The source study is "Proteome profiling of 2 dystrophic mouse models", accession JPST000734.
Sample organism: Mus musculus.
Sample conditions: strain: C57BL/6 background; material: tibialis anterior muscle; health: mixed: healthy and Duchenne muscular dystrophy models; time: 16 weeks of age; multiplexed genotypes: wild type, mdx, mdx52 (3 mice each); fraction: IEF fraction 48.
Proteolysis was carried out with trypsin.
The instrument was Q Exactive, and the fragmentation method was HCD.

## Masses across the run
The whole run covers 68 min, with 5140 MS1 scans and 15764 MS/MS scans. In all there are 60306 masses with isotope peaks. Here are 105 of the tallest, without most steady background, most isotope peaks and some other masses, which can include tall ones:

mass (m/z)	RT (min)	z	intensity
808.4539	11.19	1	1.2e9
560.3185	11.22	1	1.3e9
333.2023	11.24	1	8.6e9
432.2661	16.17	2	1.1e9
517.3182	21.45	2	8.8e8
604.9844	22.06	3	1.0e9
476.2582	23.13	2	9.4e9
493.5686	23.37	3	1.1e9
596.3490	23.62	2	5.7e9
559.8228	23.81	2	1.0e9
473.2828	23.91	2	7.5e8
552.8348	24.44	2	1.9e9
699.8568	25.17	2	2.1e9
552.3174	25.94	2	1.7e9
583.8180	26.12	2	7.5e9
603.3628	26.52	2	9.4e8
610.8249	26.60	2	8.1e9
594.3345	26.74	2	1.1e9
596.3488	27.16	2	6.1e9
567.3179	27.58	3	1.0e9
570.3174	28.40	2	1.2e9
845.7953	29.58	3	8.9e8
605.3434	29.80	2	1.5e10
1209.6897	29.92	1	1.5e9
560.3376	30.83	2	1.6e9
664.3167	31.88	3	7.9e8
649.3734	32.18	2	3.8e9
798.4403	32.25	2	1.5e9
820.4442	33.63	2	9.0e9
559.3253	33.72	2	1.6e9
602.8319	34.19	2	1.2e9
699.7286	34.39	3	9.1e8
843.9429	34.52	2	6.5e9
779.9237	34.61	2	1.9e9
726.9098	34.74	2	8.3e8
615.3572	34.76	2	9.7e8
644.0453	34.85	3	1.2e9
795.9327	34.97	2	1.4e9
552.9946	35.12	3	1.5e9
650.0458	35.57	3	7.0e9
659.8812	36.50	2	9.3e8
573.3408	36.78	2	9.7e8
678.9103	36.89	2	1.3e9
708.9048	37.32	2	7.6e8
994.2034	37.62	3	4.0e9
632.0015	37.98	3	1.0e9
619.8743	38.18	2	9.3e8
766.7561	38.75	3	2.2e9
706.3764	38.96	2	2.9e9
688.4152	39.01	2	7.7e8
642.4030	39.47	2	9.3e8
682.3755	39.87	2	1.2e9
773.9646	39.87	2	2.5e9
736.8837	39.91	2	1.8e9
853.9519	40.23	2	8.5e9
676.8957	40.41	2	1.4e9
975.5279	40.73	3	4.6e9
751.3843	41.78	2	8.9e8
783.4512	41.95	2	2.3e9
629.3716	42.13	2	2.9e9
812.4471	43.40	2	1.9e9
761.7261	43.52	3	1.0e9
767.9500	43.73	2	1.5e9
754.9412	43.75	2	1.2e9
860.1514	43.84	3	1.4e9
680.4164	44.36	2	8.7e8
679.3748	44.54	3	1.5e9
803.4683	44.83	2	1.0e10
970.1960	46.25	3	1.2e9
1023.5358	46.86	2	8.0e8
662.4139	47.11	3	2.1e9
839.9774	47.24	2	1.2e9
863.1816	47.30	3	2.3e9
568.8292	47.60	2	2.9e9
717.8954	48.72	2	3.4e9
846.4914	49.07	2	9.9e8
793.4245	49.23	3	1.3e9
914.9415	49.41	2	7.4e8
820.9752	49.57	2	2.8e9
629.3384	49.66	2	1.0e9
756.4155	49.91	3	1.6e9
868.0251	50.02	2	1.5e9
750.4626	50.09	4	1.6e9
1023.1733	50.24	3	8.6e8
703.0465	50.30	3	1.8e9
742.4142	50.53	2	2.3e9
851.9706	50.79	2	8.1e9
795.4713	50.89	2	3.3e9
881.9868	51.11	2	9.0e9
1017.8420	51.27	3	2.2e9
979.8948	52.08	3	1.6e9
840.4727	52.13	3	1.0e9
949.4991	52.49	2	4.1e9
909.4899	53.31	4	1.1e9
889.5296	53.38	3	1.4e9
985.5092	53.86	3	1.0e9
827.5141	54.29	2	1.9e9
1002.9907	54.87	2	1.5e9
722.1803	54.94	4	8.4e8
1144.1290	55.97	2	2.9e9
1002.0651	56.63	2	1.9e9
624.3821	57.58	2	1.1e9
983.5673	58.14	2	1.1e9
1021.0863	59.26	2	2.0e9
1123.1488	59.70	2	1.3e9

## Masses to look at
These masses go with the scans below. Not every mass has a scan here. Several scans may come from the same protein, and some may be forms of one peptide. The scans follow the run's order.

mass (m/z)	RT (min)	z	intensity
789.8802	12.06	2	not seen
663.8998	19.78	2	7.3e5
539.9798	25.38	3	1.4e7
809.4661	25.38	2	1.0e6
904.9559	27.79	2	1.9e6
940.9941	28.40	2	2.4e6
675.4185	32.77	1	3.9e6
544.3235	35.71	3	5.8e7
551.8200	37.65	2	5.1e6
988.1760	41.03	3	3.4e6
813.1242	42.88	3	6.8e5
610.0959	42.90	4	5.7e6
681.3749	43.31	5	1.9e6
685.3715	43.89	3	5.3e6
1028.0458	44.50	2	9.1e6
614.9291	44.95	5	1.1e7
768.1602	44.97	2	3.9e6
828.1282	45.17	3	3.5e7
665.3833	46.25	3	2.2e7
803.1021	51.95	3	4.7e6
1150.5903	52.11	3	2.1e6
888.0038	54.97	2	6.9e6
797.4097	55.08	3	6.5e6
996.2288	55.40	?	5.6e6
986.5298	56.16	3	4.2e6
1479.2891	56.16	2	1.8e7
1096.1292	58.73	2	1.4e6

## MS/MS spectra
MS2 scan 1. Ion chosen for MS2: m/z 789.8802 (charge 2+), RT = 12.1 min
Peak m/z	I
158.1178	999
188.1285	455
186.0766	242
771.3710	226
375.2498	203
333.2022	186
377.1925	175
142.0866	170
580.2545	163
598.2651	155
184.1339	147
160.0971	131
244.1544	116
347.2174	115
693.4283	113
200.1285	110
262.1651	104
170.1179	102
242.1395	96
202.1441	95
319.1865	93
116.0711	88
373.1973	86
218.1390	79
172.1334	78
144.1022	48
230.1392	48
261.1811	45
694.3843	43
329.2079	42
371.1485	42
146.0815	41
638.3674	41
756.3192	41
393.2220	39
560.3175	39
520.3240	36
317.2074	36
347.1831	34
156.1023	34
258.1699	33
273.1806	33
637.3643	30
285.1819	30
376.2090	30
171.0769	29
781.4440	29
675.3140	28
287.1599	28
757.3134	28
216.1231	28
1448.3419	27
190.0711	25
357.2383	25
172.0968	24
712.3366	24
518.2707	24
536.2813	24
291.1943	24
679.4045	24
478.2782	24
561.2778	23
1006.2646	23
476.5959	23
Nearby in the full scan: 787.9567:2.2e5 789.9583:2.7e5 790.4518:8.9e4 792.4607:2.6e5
Best candidate: no peptide assigned

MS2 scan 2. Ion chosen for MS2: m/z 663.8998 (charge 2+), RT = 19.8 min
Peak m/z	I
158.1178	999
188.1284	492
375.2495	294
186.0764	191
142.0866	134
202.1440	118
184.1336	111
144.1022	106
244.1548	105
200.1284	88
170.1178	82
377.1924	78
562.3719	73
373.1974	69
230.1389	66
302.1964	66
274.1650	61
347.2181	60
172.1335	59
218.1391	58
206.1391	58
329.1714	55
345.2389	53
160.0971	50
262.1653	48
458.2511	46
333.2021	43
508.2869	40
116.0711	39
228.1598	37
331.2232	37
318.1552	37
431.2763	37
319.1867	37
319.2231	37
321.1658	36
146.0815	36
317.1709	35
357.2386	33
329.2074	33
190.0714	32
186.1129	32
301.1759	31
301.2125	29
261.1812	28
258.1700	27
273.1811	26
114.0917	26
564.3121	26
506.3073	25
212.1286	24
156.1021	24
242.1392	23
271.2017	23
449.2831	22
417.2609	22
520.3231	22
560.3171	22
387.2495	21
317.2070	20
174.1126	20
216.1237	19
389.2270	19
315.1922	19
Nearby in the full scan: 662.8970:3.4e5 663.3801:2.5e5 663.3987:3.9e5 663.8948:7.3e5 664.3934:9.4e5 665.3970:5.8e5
Best candidate: no peptide assigned

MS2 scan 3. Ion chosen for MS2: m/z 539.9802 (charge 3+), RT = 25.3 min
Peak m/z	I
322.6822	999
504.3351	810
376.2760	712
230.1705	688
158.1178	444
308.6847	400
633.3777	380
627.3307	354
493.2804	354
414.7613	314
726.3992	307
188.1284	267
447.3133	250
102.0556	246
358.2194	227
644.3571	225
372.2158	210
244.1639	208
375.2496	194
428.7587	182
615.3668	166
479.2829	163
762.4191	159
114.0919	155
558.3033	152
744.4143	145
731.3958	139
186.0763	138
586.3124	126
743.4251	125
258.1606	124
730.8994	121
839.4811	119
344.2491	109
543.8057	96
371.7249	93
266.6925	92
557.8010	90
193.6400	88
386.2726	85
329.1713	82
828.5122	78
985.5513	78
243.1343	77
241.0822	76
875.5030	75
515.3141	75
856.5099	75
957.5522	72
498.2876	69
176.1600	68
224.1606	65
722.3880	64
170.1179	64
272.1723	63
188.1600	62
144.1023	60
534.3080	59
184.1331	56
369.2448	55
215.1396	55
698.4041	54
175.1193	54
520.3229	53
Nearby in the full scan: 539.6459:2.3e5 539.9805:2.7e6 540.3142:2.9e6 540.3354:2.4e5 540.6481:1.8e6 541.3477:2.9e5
Best candidate: [TMT6plex]-REEVLEEGAK[TMT6plex]
Match confidence: confident
Ion assignments:
b3^2+ 322.6822
y3 504.3351
y1 376.2760
whole tag 230.1705
y4 633.3777
b3-NH3 627.3307
b6^2+ 493.2804
b4-NH3 726.3992
y2 447.3133
Imm-E 102.0556
b3 644.3571
b4^2+ 372.2158
b5^2+ 428.7587
y4-H2O 615.3668
y5 762.4191
y5-H2O 744.4143
b8^2+ 586.3124
b4 743.4251
b2^2+ 258.1606
b5-NH3 839.4811
b7^2+ 557.8010
b1^2+ 193.6400
b1 386.2726
a5 828.5122
b6 985.5513
internal LE 243.1343
y6 875.5030
b2 515.3141
b5 856.5099
y7-NH3 957.5522
b2-NH3 498.2876
y2^2+ 224.1606
p-NH3^3+ 534.3080
internal LE-CO 215.1396

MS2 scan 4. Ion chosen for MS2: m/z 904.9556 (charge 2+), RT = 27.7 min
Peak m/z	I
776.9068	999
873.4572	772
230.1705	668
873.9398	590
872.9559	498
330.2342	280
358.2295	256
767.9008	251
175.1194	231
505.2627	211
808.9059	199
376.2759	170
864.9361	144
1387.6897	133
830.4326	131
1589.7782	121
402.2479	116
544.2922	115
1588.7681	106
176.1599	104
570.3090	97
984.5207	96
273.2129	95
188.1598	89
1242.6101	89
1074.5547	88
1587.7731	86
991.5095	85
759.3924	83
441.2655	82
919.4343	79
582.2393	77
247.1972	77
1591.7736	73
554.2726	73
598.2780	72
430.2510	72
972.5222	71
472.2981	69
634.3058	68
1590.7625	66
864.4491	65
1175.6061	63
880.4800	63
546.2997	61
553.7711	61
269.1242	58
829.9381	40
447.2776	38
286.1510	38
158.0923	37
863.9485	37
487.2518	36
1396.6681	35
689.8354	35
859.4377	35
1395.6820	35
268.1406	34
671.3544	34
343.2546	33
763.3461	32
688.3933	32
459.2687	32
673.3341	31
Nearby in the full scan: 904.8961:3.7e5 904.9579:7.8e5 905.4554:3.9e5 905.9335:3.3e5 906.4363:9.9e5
Best candidate: [TMT6plex]-QM[Oxidation]ETSTLQNEVQR
Match confidence: confident
Ion assignments:
p-CH4SO^2+ isotope 873.4572
whole tag 230.1705
p-CH4SO^2+ 872.9559
a1 330.2342
b1 358.2295
y1 175.1194
b2 505.2627
y12-CH4SO 1387.6897
y3 402.2479
b3-CH4SO 570.3090
y9 1074.5547
b2-CH4SO 441.2655
b7-CH4SO 972.5222
b3 634.3058
y10 1175.6061
y2-NH3 286.1510
y1-NH3 158.0923
b2-H2O 487.2518
b6-CH4SO 859.4377
b4-CH4SO 671.3544

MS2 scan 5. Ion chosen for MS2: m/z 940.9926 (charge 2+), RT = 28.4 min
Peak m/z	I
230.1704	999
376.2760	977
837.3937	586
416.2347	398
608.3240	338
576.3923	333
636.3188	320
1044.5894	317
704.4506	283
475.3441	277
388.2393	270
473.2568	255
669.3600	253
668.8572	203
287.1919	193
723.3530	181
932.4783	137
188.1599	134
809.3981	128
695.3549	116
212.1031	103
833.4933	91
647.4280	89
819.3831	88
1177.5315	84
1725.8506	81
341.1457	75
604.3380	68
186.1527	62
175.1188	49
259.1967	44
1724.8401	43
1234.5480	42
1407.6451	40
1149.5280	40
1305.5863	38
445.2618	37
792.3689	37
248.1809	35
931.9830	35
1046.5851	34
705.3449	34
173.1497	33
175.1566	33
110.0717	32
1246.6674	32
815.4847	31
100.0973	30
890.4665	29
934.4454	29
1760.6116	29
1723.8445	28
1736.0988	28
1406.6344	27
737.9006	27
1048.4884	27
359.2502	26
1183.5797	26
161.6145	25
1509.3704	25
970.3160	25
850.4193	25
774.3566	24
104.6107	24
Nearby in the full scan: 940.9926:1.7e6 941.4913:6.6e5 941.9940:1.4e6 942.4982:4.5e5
Best candidate: [TMT6plex]-GEGYSNPNEGATVK[TMT6plex]
Match confidence: confident
Ion assignments:
whole tag 230.1704
y1 376.2760
b6 837.3937
b2 416.2347
a4 608.3240
y3 576.3923
b4 636.3188
y8 1044.5894
y5 704.4506
y2 475.3441
a2 388.2393
b3 473.2568
b1 287.1919
b5 723.3530
p-NH3^2+ 932.4783
a6 809.3981
a5 695.3549
internal NP 212.1031
y6 833.4933
y4 647.4280
b6-H2O 819.3831
b9 1177.5315
internal PNE 341.1457
a1 259.1967
b10 1234.5480
b12 isotope 1407.6451
b11 1305.5863
a3 445.2618
p-H2O^2+ 931.9830
b5-H2O 705.3449
y6-H2O 815.4847
b7 934.4454
b12 1406.6344
b8 1048.4884
y1-NH3 359.2502

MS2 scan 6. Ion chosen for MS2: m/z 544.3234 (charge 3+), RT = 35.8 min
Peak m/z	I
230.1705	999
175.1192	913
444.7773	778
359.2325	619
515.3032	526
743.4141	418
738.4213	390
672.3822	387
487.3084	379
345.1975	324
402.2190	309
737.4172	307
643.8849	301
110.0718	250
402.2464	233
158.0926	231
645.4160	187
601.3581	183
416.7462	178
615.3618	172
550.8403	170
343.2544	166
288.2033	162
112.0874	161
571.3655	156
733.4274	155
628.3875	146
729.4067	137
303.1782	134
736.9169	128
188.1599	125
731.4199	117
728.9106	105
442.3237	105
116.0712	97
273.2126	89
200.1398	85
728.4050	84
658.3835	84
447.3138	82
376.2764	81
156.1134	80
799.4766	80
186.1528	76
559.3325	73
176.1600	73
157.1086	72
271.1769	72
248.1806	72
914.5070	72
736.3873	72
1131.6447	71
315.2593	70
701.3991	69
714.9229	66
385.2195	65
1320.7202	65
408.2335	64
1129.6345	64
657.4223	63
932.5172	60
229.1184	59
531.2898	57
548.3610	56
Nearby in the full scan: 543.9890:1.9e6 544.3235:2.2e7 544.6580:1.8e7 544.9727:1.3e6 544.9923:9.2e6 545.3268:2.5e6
Best candidate: unassigned

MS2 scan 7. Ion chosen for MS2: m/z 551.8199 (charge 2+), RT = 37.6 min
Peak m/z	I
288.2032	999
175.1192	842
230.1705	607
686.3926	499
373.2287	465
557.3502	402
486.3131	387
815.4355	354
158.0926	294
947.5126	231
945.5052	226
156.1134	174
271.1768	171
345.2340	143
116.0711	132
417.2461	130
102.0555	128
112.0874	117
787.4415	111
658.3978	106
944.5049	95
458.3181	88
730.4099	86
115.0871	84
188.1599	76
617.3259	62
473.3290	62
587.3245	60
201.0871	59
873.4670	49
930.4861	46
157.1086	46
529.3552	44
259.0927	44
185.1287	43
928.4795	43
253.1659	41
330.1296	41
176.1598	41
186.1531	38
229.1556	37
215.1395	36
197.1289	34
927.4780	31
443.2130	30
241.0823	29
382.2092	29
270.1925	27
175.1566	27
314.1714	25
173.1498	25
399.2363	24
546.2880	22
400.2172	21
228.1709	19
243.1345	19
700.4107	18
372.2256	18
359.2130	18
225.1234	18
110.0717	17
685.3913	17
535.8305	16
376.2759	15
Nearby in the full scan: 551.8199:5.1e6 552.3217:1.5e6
Best candidate: [TMT6plex]-E[Methyl]LAEELR
Match confidence: fairly confident
Ion assignments:
y2 288.2032
y1 175.1192
whole tag 230.1705
b4 686.3926
b1 373.2287
b3 557.3502
b2 486.3131
b5 815.4355
y1-NH3 158.0926
y2-NH3 271.1768
a1 345.2340
y3 417.2461
Imm-E 102.0555
Imm-R-NH3 112.0874
a5 787.4415
a4 658.3978
a2 458.3181
y6 730.4099
y5 617.3259
internal AE 201.0871
y1-H2O 157.1086
a3 529.3552
internal EE 259.0927
internal LA 185.1287
internal AEE 330.1296
internal EL-CO 215.1395
internal LAEE 443.2130
internal EE-H2O 241.0823
y2-H2O 270.1925
internal LAE 314.1714
y3-H2O 399.2363
y4 546.2880
y3-NH3 400.2172
internal EL 243.1345
internal EL-H2O 225.1234

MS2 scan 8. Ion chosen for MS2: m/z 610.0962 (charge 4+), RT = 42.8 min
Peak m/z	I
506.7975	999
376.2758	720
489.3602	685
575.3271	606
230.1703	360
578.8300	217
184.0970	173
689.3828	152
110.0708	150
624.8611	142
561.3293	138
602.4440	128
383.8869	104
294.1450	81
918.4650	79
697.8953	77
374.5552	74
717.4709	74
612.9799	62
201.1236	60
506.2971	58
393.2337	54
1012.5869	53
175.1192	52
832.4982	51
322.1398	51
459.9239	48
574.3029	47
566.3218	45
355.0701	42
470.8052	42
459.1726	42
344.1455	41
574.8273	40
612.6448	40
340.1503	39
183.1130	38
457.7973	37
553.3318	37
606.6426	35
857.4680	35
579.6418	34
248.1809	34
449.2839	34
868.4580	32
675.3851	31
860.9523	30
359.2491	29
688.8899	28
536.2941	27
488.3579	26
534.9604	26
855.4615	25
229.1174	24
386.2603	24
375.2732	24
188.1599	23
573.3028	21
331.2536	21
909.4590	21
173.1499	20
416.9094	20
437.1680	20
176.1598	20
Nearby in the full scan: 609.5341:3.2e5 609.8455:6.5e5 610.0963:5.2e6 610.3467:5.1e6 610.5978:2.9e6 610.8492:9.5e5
Best candidate: [TMT6plex]-YFK[TMT6plex]DHVEK[Succinyl]DDIIK[TMT6plex]
Match confidence: fairly confident
Ion assignments:
b4^2+ 506.7975
y1 376.2758
y2 489.3602
b5^2+ 575.3271
whole tag 230.1703
b7^2+ 689.3828
Imm-H 110.0708
b6^2+ 624.8611
y3 602.4440
b5^3+ 383.8869
b10^2+ 918.4650
y4 717.4709
b10^3+ isotope 612.9799
internal VE-CO 201.1236
b1 393.2337
b4 1012.5869
y5 832.4982
b7^3+ 459.9239
b9^3+ 574.3029
b5-H2O^2+ 566.3218
internal K[Succinyl]DD 459.1726
internal K[Succinyl]D 344.1455
b10^3+ 612.6448
b3^2+ 449.2839
b9^2+ 860.9523
y1-NH3 359.2491
internal VE 229.1174
b10-H2O^2+ 909.4590
b6^3+ 416.9094

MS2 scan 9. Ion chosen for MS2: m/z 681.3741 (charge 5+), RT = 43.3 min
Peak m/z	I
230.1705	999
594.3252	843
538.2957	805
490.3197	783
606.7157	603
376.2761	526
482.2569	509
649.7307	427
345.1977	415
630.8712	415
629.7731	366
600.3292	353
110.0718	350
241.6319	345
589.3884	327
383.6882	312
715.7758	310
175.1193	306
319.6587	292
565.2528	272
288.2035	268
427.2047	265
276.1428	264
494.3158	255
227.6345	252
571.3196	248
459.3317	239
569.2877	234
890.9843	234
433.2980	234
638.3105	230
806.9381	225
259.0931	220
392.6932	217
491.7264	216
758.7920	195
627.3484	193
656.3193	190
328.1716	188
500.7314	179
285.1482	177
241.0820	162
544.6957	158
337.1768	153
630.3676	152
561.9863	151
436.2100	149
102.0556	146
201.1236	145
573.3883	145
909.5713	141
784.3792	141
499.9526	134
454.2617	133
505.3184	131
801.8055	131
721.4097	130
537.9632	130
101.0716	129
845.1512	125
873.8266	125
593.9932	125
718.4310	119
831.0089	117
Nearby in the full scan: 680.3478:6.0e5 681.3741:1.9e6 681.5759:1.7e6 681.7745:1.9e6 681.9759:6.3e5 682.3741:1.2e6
Best candidate: [TMT6plex]-DHSSQSEEEVVEGEK[TMT6plex]EVEALK[TMT6plex]K[TMT6plex]
Match confidence: confident
Ion assignments:
whole tag 230.1705
y10^3+ 606.7157
y1 376.2761
b2 482.2569
y11^3+ 649.7307
b1 345.1977
b9^2+ 629.7731
Imm-H 110.0718
b2^2+ 241.6319
b5-H2O^2+ 383.6882
y13^3+ 715.7758
b4-H2O^2+ 319.6587
b8^2+ 565.2528
b6-H2O^2+ 427.2047
b3-H2O^2+ 276.1428
y4^2+ 459.3317
b3 569.2877
b4-H2O 638.3105
internal EE 259.0931
b5^2+ 392.6932
b7-H2O^2+ 491.7264
y14^3+ 758.7920
b4 656.3193
b7^2+ 500.7314
b3^2+ 285.1482
internal EE-H2O 241.0820
y8^3+ 544.6957
b6^2+ 436.2100
Imm-E 102.0556
y6^2+ 573.3883
y10^2+ 909.5713
b5 784.3792
a2 454.2617
y15^3+ 801.8055
Imm-Q 101.0716
y17^3+ 873.8266

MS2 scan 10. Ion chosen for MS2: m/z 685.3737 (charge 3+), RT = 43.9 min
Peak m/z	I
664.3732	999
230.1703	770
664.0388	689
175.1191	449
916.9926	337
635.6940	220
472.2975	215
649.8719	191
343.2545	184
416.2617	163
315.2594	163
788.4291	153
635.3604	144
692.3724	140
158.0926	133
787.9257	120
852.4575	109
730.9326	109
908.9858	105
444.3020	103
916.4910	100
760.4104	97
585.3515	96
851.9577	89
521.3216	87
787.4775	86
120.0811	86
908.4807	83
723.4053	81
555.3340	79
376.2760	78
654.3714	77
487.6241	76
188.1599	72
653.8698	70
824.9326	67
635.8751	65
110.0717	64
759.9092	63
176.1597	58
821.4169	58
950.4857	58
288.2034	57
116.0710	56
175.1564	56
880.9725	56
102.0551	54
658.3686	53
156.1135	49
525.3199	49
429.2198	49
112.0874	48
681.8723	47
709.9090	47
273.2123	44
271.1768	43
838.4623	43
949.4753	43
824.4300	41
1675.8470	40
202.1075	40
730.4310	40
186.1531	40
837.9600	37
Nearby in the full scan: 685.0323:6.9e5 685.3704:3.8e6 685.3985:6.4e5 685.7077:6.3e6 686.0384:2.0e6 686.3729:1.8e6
Best candidate: [TMT6plex]-LEM[Oxidation]EK[TMT6plex]QEFEQLR
Match confidence: confident
Ion assignments:
p-CH4SO^3+ isotope 664.3732
whole tag 230.1703
p-CH4SO^3+ 664.0388
y1 175.1191
b2 472.2975
b1 343.2545
y3 416.2617
a1 315.2594
y5 692.3724
y1-NH3 158.0926
a2 444.3020
Imm-F 120.0811
b3-CH4SO 555.3340
y8^2+ isotope 654.3714
y8^2+ 653.8698
y6 821.4169
y2 288.2034
Imm-E 102.0551
Imm-R-NH3 112.0874
b7^2+ 681.8723
y2-NH3 271.1768
y7 949.4753

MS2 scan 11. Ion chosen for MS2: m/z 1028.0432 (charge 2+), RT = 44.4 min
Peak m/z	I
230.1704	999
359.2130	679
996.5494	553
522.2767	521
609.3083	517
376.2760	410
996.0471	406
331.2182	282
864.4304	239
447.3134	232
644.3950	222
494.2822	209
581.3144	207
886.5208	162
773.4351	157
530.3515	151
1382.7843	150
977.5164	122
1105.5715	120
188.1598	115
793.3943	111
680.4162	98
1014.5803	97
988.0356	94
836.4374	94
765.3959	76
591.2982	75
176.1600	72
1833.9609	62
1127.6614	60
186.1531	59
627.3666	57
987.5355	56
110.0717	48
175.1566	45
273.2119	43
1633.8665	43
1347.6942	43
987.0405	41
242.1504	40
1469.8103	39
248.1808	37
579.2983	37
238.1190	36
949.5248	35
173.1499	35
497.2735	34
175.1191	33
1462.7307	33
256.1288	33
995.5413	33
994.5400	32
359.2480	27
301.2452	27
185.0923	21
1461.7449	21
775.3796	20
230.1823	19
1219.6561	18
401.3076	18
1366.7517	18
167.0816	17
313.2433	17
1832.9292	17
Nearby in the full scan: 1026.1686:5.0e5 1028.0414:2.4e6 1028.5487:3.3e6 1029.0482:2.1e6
Best candidate: [TMT6plex]-EYSPSALQLENM[Oxidation]AK[TMT6plex]
Match confidence: confident
Ion assignments:
whole tag 230.1704
b1 359.2130
p-CH4SO^2+ isotope 996.5494
b2 522.2767
b3 609.3083
y1 376.2760
p-CH4SO^2+ 996.0471
a1 331.2182
b6 864.4304
y2 447.3134
y4-CH4SO 644.3950
a2 494.2822
a3 581.3144
y6-CH4SO 886.5208
y5-CH4SO 773.4351
y3-CH4SO 530.3515
y11-CH4SO 1382.7843
b7 977.5164
b8 1105.5715
b5 793.3943
y7-CH4SO 1014.5803
a6 836.4374
a5 765.3959
b3-H2O 591.2982
y8-CH4SO 1127.6614
b10 1347.6942
internal LQ 242.1504
y12-CH4SO 1469.8103
internal PSA-H2O 238.1190
a7 949.5248
internal PSALQ 497.2735
internal PSA 256.1288
y1-NH3 359.2480
internal SP 185.0923
b11 1461.7449
b5-H2O 775.3796
internal SP-H2O 167.0816

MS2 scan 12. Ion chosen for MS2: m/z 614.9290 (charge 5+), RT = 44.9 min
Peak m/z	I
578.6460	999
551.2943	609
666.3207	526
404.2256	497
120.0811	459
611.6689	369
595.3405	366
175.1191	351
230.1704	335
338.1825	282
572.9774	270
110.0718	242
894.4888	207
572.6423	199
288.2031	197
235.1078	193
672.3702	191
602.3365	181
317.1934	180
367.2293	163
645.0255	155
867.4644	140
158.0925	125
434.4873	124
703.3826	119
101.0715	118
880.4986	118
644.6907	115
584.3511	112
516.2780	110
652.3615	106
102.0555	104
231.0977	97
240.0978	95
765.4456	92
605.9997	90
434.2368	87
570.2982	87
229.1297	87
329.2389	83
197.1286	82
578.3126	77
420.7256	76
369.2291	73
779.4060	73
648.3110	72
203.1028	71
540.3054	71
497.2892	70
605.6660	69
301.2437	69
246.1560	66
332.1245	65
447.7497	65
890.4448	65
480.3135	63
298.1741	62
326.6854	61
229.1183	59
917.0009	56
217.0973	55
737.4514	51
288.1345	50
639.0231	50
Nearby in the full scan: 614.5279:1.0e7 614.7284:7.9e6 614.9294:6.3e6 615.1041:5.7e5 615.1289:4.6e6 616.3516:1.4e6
Best candidate: [TMT6plex]-HLDGIEHTK[TMT6plex]EDVVTEQIDFSAAR with an M+2 precursor
Match confidence: confident
Ion assignments:
b11^3+ 578.6460
y5 551.2943
y6 666.3207
y4 404.2256
Imm-F 120.0811
b12^3+ 611.6689
b3 595.3405
y1 175.1191
whole tag 230.1704
Imm-H 110.0718
b6 894.4888
internal FS 235.1078
internal K[TMT6plex]ED 602.3365
y3 317.1934
b1 367.2293
b13^3+ isotope 645.0255
b11^2+ 867.4644
y1-NH3 158.0925
internal TK[TMT6plex]ED 703.3826
Imm-Q 101.0715
b13^3+ 644.6907
b7^2+ 516.2780
b4 652.3615
Imm-E 102.0555
internal TE 231.0977
b5 765.4456
y2-NH3 229.1297
y7 779.4060
y6-H2O 648.3110
internal TE-CO 203.1028
b10^3+ 540.3054
b9^3+ 497.2892
y2 246.1560
b6^2+ 447.7497
y8-NH3 890.4448
b2 480.3135
b3^2+ 298.1741
b4^2+ 326.6854
internal LD 229.1183
b12^2+ 917.0009
internal FS-H2O 217.0973
a5 737.4514

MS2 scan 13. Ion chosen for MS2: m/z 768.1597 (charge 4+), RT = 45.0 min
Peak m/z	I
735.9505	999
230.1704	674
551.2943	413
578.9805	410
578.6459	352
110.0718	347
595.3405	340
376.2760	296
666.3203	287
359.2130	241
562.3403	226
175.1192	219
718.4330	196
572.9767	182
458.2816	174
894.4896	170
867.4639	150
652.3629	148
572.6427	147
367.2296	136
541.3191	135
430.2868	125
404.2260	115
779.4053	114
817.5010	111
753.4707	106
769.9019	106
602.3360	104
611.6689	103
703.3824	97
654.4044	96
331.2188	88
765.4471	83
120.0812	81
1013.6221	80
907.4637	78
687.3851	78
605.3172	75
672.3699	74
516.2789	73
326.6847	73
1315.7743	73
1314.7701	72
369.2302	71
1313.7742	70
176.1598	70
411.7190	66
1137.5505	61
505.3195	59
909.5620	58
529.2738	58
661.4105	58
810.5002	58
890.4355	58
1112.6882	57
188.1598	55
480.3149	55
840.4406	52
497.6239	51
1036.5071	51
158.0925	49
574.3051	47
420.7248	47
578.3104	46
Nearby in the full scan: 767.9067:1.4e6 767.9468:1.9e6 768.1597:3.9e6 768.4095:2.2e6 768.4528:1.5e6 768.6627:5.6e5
Best candidate: [TMT6plex]-HLDGIEHTK[TMT6plex]EDVVTEQIDFSAAR with an M+1 precursor
Match confidence: confident
Ion assignments:
whole tag 230.1704
y5 551.2943
b11^3+ isotope 578.9805
b11^3+ 578.6459
Imm-H 110.0718
b3 595.3405
y6 666.3203
y1 175.1192
b6 894.4896
b11^2+ 867.4639
b4 652.3629
b1 367.2296
y4 404.2260
y7 779.4053
internal K[TMT6plex]ED 602.3360
b12^3+ 611.6689
internal TK[TMT6plex]ED 703.3824
b5 765.4471
Imm-F 120.0812
y8 907.4637
b7^2+ 516.2789
b4^2+ 326.6847
y10 1137.5505
y8-NH3 890.4355
b2 480.3149
y9 1036.5071
y1-NH3 158.0925

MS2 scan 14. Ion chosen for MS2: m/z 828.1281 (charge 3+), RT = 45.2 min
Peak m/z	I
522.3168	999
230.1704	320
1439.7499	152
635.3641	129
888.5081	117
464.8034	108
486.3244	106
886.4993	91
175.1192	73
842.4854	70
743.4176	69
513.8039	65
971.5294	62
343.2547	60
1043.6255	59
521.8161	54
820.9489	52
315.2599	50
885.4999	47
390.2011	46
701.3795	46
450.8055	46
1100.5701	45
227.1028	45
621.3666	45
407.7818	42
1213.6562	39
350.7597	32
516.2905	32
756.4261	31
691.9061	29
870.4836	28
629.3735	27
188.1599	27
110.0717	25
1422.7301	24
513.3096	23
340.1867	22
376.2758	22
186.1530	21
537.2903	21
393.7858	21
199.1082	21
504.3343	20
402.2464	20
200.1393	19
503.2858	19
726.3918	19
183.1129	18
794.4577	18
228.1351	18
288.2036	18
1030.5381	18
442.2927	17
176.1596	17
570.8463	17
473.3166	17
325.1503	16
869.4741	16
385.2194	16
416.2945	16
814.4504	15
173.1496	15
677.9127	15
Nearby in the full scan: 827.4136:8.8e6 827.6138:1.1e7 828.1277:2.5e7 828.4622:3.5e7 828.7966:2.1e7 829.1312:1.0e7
Best candidate: [TMT6plex]-IK[TMT6plex]NNDPELEEVNLNNIR
Match confidence: confident
Ion assignments:
b5^2+ 522.3168
whole tag 230.1704
y12 1439.7499
b7^2+ 635.3641
b4^2+ 464.8034
y1 175.1192
y7 842.4854
y6 743.4176
b5-NH3^2+ 513.8039
y8 971.5294
b1 343.2547
b5 1043.6255
b10^2+ 820.9489
a1 315.2599
internal K[TMT6plex]NND 701.3795
y9 1100.5701
internal PE 227.1028
b3^2+ 407.7818
y10 1213.6562
b2^2+ 350.7597
y4 516.2905
b9^2+ 756.4261
b8^2+ 691.9061
b11^2+ 870.4836
y5 629.3735
y12-NH3 1422.7301
b5-H2O^2+ 513.3096
internal PEL 340.1867
internal PE-CO 199.1082
y3 402.2464
internal NL-CO 200.1393
y6-NH3 726.3918
internal NL 228.1351
y2 288.2036
b6^2+ 570.8463
y3-NH3 385.2194

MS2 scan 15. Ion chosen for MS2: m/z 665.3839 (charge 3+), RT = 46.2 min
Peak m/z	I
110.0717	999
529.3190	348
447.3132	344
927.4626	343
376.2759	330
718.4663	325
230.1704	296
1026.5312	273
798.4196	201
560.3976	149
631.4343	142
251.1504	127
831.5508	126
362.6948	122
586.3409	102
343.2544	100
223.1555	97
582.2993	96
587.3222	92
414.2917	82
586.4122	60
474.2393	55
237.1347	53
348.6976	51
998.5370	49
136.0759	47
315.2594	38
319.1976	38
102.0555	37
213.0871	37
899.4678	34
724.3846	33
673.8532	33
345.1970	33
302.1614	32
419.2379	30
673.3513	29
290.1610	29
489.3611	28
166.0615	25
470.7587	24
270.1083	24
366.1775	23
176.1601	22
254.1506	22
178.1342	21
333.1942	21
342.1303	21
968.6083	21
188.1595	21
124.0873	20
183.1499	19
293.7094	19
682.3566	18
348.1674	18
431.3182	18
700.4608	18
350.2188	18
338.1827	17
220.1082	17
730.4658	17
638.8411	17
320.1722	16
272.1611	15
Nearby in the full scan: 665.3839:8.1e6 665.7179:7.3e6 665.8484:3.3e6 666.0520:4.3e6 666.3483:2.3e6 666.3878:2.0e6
Best candidate: [TMT6plex]-LADGPDEVHLSAIAK[TMT6plex]
Match confidence: confident
Ion assignments:
Imm-H 110.0717
b3 529.3190
y2 447.3132
b7 927.4626
y1 376.2759
y5 718.4663
whole tag 230.1704
b8 1026.5312
b6 798.4196
y3 560.3976
y4 631.4343
internal HL 251.1504
y6 831.5508
b4 586.3409
b1 343.2544
internal HL-CO 223.1555
b9^2+ 582.2993
b2 414.2917
internal VH 237.1347
a8 998.5370
a1 315.2594
Imm-E 102.0555
internal PD 213.0871
a7 899.4678
b11-H2O^2+ isotope 673.8532
b11-H2O^2+ 673.3513
internal DGP 270.1083
internal EVH 366.1775
internal LSA-H2O 254.1506
internal PDE 342.1303
y7 968.6083
b11^2+ 682.3566
internal EVH-H2O 348.1674
y5-H2O 700.4608
internal VHL 350.2188
internal HLS 338.1827
b10^2+ 638.8411
internal HLS-H2O 320.1722
internal LSA 272.1611

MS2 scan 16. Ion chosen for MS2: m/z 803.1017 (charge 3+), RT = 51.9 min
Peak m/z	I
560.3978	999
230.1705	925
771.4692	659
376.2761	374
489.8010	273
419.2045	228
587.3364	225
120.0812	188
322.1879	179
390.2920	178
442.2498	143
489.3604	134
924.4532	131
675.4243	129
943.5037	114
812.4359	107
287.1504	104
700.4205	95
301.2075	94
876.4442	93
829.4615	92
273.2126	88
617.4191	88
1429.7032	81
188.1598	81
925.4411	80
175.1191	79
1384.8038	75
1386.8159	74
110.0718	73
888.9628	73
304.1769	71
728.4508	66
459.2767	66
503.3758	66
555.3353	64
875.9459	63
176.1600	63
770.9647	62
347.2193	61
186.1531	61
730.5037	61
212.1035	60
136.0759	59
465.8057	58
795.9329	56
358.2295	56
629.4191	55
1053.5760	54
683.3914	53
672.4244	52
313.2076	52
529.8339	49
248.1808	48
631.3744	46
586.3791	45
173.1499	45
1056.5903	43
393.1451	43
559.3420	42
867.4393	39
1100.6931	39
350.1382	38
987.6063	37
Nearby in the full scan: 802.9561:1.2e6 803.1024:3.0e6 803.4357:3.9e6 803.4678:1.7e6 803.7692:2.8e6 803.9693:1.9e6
Best candidate: no reliable match

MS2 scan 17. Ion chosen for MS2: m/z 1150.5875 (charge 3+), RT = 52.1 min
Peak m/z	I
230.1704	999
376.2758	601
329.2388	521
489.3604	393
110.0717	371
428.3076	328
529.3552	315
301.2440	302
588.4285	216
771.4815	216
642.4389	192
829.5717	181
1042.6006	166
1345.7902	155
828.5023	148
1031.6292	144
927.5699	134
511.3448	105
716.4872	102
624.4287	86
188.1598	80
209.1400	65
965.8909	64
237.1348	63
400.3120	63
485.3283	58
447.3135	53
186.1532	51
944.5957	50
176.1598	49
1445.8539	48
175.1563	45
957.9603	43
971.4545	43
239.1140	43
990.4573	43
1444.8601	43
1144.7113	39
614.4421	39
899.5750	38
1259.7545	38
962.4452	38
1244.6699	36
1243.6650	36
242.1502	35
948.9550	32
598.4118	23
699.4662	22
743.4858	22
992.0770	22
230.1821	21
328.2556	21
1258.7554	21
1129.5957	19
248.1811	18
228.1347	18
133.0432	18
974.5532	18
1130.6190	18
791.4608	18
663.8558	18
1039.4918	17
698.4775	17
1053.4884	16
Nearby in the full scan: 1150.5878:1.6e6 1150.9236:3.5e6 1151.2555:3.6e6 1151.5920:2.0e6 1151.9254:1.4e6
Best candidate: [TMT6plex]-VVTIEGVDSNM[Oxidation]C[Carbamidomethyl]C[Carbamidomethyl]GTHVSNLSDLQVIK[TMT6plex]
Match confidence: confident
Ion assignments:
whole tag 230.1704
y1 376.2758
b1 329.2388
y2 489.3604
Imm-H 110.0717
b2 428.3076
b3 529.3552
a1 301.2440
y3 588.4285
b5 771.4815
b4 642.4389
y5 829.5717
b8 1042.6006
y10 1345.7902
b6 828.5023
y7 1031.6292
b7 927.5699
b3-H2O 511.3448
y4 716.4872
b4-H2O 624.4287
internal HV-CO 209.1400
internal HV 237.1348
a2 400.3120
y6 944.5957
y11 isotope 1445.8539
internal TH 239.1140
y11 1444.8601
y8 1144.7113
a4 614.4421
a7 899.5750
b10 isotope 1244.6699
b10 1243.6650
internal LQ 242.1502
y4-NH3 699.4662
a5 743.4858
y9 1258.7554
internal NL 228.1347
Imm-C(cam) 133.0432
y12^2+ 791.4608
y4-H2O 698.4775

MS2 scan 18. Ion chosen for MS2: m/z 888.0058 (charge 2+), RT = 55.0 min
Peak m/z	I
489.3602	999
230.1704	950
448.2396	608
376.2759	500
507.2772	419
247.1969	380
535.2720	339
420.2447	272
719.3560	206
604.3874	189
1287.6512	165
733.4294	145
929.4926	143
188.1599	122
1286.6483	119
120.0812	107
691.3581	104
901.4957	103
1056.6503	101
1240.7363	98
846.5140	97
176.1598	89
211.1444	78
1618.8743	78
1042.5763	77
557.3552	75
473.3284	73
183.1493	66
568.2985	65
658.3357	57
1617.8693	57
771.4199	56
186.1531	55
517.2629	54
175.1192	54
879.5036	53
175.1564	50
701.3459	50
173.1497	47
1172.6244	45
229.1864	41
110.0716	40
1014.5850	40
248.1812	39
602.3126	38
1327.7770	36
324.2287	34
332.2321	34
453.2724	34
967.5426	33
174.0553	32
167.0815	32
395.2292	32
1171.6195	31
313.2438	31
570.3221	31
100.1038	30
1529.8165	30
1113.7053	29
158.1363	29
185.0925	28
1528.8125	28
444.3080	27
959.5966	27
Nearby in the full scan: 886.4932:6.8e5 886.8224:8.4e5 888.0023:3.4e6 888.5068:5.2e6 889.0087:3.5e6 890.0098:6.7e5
Best candidate: [TMT6plex]-W[Dioxidation]SPSPLIEDLK[TMT6plex]
Match confidence: fairly confident
Ion assignments:
y2 489.3602
whole tag 230.1704
b1 448.2396
y1 376.2759
a2 507.2772
b2 535.2720
a1 420.2447
b4 719.3560
y3 604.3874
b9 isotope 1287.6512
y4 733.4294
b6 929.4926
b9 1286.6483
a4 691.3581
a6 901.4957
y7 1056.6503
y9 1240.7363
y5 846.5140
internal PL 211.1444
b7 1042.5763
internal PL-CO 183.1493
internal PLIED 568.2985
b2-H2O 517.2629
b4-H2O 701.3459
b8 isotope 1172.6244
a7 1014.5850
y10 1327.7770
internal PLI 324.2287
internal PLIE 453.2724
internal SP-H2O 167.0815
internal PSPL 395.2292
b8 1171.6195
internal SP 185.0925
y6 959.5966

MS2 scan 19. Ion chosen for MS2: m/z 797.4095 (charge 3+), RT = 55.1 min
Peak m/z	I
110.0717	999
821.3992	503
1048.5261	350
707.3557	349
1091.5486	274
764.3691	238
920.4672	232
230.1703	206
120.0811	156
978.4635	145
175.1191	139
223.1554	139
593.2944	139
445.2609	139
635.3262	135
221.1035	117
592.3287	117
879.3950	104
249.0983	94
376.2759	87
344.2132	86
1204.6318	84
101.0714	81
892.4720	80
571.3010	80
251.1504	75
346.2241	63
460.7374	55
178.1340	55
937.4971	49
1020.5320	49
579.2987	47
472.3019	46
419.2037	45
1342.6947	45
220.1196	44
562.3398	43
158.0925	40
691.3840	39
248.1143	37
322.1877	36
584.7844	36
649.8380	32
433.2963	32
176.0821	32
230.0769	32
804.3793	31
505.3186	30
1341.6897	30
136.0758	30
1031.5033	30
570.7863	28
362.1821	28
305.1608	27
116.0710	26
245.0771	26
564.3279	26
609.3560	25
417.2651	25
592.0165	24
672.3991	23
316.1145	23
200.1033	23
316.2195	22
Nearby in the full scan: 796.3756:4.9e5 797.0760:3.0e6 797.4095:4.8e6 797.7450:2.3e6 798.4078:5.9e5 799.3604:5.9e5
Best candidate: [TMT6plex]-NTFDNVQHIIVDEAQNFR with an M+1 precursor
Match confidence: confident
Ion assignments:
Imm-H 110.0717
b5 821.3992
b7 1048.5261
b4 707.3557
y9 1091.5486
y6 764.3691
b6 920.4672
whole tag 230.1703
Imm-F 120.0811
y8 978.4635
y1 175.1191
internal HI-CO 223.1554
b8^2+ 593.2944
b2 445.2609
y5 635.3262
b3 592.3287
y7 879.3950
b1 344.2132
y10 1204.6318
Imm-Q 101.0714
a6 892.4720
internal HI 251.1504
a7 1020.5320
y3-NH3 419.2037
y11 isotope 1342.6947
y1-NH3 158.0925
y2 322.1877
b8-NH3^2+ 584.7844
b9^2+ 649.8380
internal DN 230.0769
b5-NH3 804.3793
y11 1341.6897
b7-NH3 1031.5033
y2-NH3 305.1608
internal DE 245.0771
a2 417.2651
internal DEA 316.1145
internal AQ 200.1033
a1 316.2195

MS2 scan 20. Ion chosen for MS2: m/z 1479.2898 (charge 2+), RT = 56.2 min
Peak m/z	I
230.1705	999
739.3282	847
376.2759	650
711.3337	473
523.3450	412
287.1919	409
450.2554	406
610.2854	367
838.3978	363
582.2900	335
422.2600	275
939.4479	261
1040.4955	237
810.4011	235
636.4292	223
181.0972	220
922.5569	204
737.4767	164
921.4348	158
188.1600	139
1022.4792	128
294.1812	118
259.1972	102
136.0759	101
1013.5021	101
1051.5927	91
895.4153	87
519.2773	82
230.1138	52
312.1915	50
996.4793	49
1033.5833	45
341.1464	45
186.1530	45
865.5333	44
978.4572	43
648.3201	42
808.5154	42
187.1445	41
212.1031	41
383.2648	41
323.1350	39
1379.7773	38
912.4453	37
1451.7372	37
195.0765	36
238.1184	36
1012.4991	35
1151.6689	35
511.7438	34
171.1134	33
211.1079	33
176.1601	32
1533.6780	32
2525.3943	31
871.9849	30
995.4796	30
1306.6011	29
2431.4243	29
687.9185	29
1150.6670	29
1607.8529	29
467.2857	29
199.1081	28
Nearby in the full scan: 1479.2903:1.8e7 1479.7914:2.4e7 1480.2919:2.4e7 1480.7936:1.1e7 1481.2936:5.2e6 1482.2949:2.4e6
Best candidate: [TMT6plex]-GYC[Carbamidomethyl]EVTTPTLVQTQVEGGATLFK[TMT6plex]
Match confidence: confident
Ion assignments:
whole tag 230.1705
b4 739.3282
y1 376.2759
a4 711.3337
y2 523.3450
b1 287.1919
b2 450.2554
b3 610.2854
b5 838.3978
a3 582.2900
a2 422.2600
b6 939.4479
b7 1040.4955
a5 810.4011
y3 636.4292
internal TP-H2O 181.0972
y7 922.5569
y4 737.4767
b6-H2O 921.4348
b7-H2O 1022.4792
internal PTL-H2O 294.1812
a1 259.1972
Imm-Y 136.0759
y8 1051.5927
internal QT 230.1138
internal PTL 312.1915
y8-H2O 1033.5833
y6 865.5333
y5 808.5154
internal QT-H2O 212.1031
y11 1379.7773
a7 1012.4991
y9 isotope 1151.6689
internal TP-CO 171.1134
y9 1150.6670
internal TP 199.1081

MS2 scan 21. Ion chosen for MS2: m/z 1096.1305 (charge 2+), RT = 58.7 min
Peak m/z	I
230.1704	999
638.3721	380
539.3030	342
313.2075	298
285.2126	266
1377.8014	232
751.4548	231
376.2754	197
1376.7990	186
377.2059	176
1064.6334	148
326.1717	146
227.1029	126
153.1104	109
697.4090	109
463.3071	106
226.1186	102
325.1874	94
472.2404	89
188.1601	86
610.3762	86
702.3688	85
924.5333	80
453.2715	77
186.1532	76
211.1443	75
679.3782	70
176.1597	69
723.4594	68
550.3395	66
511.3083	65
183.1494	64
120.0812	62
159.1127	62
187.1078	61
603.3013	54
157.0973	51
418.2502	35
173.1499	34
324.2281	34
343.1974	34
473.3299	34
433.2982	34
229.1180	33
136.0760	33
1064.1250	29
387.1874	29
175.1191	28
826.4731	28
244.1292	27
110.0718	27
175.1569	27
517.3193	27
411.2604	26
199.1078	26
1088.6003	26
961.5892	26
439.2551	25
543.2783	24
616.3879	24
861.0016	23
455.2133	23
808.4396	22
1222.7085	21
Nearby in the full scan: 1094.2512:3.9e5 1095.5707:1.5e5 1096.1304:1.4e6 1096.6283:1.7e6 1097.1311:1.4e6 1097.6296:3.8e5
Best candidate: [TMT6plex]-M[Oxidation]PEVIPILEVQFSSK[TMT6plex]
Match confidence: confident
Ion assignments:
whole tag 230.1704
b4-CH4SO 638.3721
b3-CH4SO 539.3030
y10 isotope 1377.8014
b5-CH4SO 751.4548
y1 376.2754
y10 1376.7990
b1 377.2059
y4 697.4090
y2 463.3071
b4 702.3688
y6 924.5333
y3 550.3395
Imm-F 120.0812
b3 603.3013
p-CH4SO^2+ 1064.1250
b7-CH4SO 961.5892
y5-NH3 808.4396

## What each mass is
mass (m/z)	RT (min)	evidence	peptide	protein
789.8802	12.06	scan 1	no label	-
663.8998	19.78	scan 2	no label	-
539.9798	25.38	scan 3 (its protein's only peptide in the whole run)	[TMT6plex]-REEVLEEGAK[TMT6plex]	Map1a (rests on one peptide)
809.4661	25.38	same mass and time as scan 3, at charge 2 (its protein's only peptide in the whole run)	[TMT6plex]-REEVLEEGAK[TMT6plex]	Map1a (rests on one peptide)
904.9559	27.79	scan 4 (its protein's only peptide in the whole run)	[TMT6plex]-QM[Oxidation]ETSTLQNEVQR	Trip11 (rests on one peptide)
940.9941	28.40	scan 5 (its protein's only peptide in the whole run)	[TMT6plex]-GEGYSNPNEGATVK[TMT6plex]	Fkbp5 (rests on one peptide)
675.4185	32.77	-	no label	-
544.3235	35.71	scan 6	no label	-
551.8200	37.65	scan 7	[TMT6plex]-E[Methyl]LAEELR	Klhl41
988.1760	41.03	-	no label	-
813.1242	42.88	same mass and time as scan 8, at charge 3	[TMT6plex]-YFK[TMT6plex]DHVEK[Succinyl]DDIIK[TMT6plex]	Klhl41
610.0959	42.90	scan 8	[TMT6plex]-YFK[TMT6plex]DHVEK[Succinyl]DDIIK[TMT6plex]	Klhl41
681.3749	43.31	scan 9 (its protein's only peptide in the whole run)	[TMT6plex]-DHSSQSEEEVVEGEK[TMT6plex]EVEALK[TMT6plex]K[TMT6plex]	Bnip3l (rests on one peptide)
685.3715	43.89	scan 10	[TMT6plex]-LEM[Oxidation]EK[TMT6plex]QEFEQLR	Nexn
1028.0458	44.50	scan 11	[TMT6plex]-EYSPSALQLENM[Oxidation]AK[TMT6plex]	Fyco1
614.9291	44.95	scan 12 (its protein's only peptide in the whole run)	[TMT6plex]-HLDGIEHTK[TMT6plex]EDVVTEQIDFSAAR with an M+2 precursor	Pakap (rests on one peptide)
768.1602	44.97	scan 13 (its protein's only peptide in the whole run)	[TMT6plex]-HLDGIEHTK[TMT6plex]EDVVTEQIDFSAAR with an M+1 precursor	Pakap (rests on one peptide)
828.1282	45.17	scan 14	[TMT6plex]-IK[TMT6plex]NNDPELEEVNLNNIR	Tmod1
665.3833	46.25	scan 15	[TMT6plex]-LADGPDEVHLSAIAK[TMT6plex]	Acad11
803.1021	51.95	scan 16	no label	-
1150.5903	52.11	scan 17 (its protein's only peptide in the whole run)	[TMT6plex]-VVTIEGVDSNM[Oxidation]C[Carbamidomethyl]C[Carbamidomethyl]GTHVSNLSDLQVIK[TMT6plex]	Aarsd1 (rests on one peptide)
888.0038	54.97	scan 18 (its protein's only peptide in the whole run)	[TMT6plex]-W[Dioxidation]SPSPLIEDLK[TMT6plex]	Acad12 (rests on one peptide)
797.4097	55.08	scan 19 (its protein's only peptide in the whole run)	[TMT6plex]-NTFDNVQHIIVDEAQNFR with an M+1 precursor	Slfn5 (rests on one peptide)
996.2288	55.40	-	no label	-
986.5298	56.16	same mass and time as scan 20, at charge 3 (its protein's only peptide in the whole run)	[TMT6plex]-GYC[Carbamidomethyl]EVTTPTLVQTQVEGGATLFK[TMT6plex]	Nars1 (rests on one peptide)
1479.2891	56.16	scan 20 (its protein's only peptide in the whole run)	[TMT6plex]-GYC[Carbamidomethyl]EVTTPTLVQTQVEGGATLFK[TMT6plex]	Nars1 (rests on one peptide)
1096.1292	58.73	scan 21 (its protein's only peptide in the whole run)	[TMT6plex]-M[Oxidation]PEVIPILEVQFSSK[TMT6plex]	Snap47 (rests on one peptide)

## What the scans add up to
- Scans 7 and 8: 2 peptides of Kelch-like protein 41 (Klhl41, A2AUC9). These scans cover residues 6-12 and 231-243 of its 606 residues.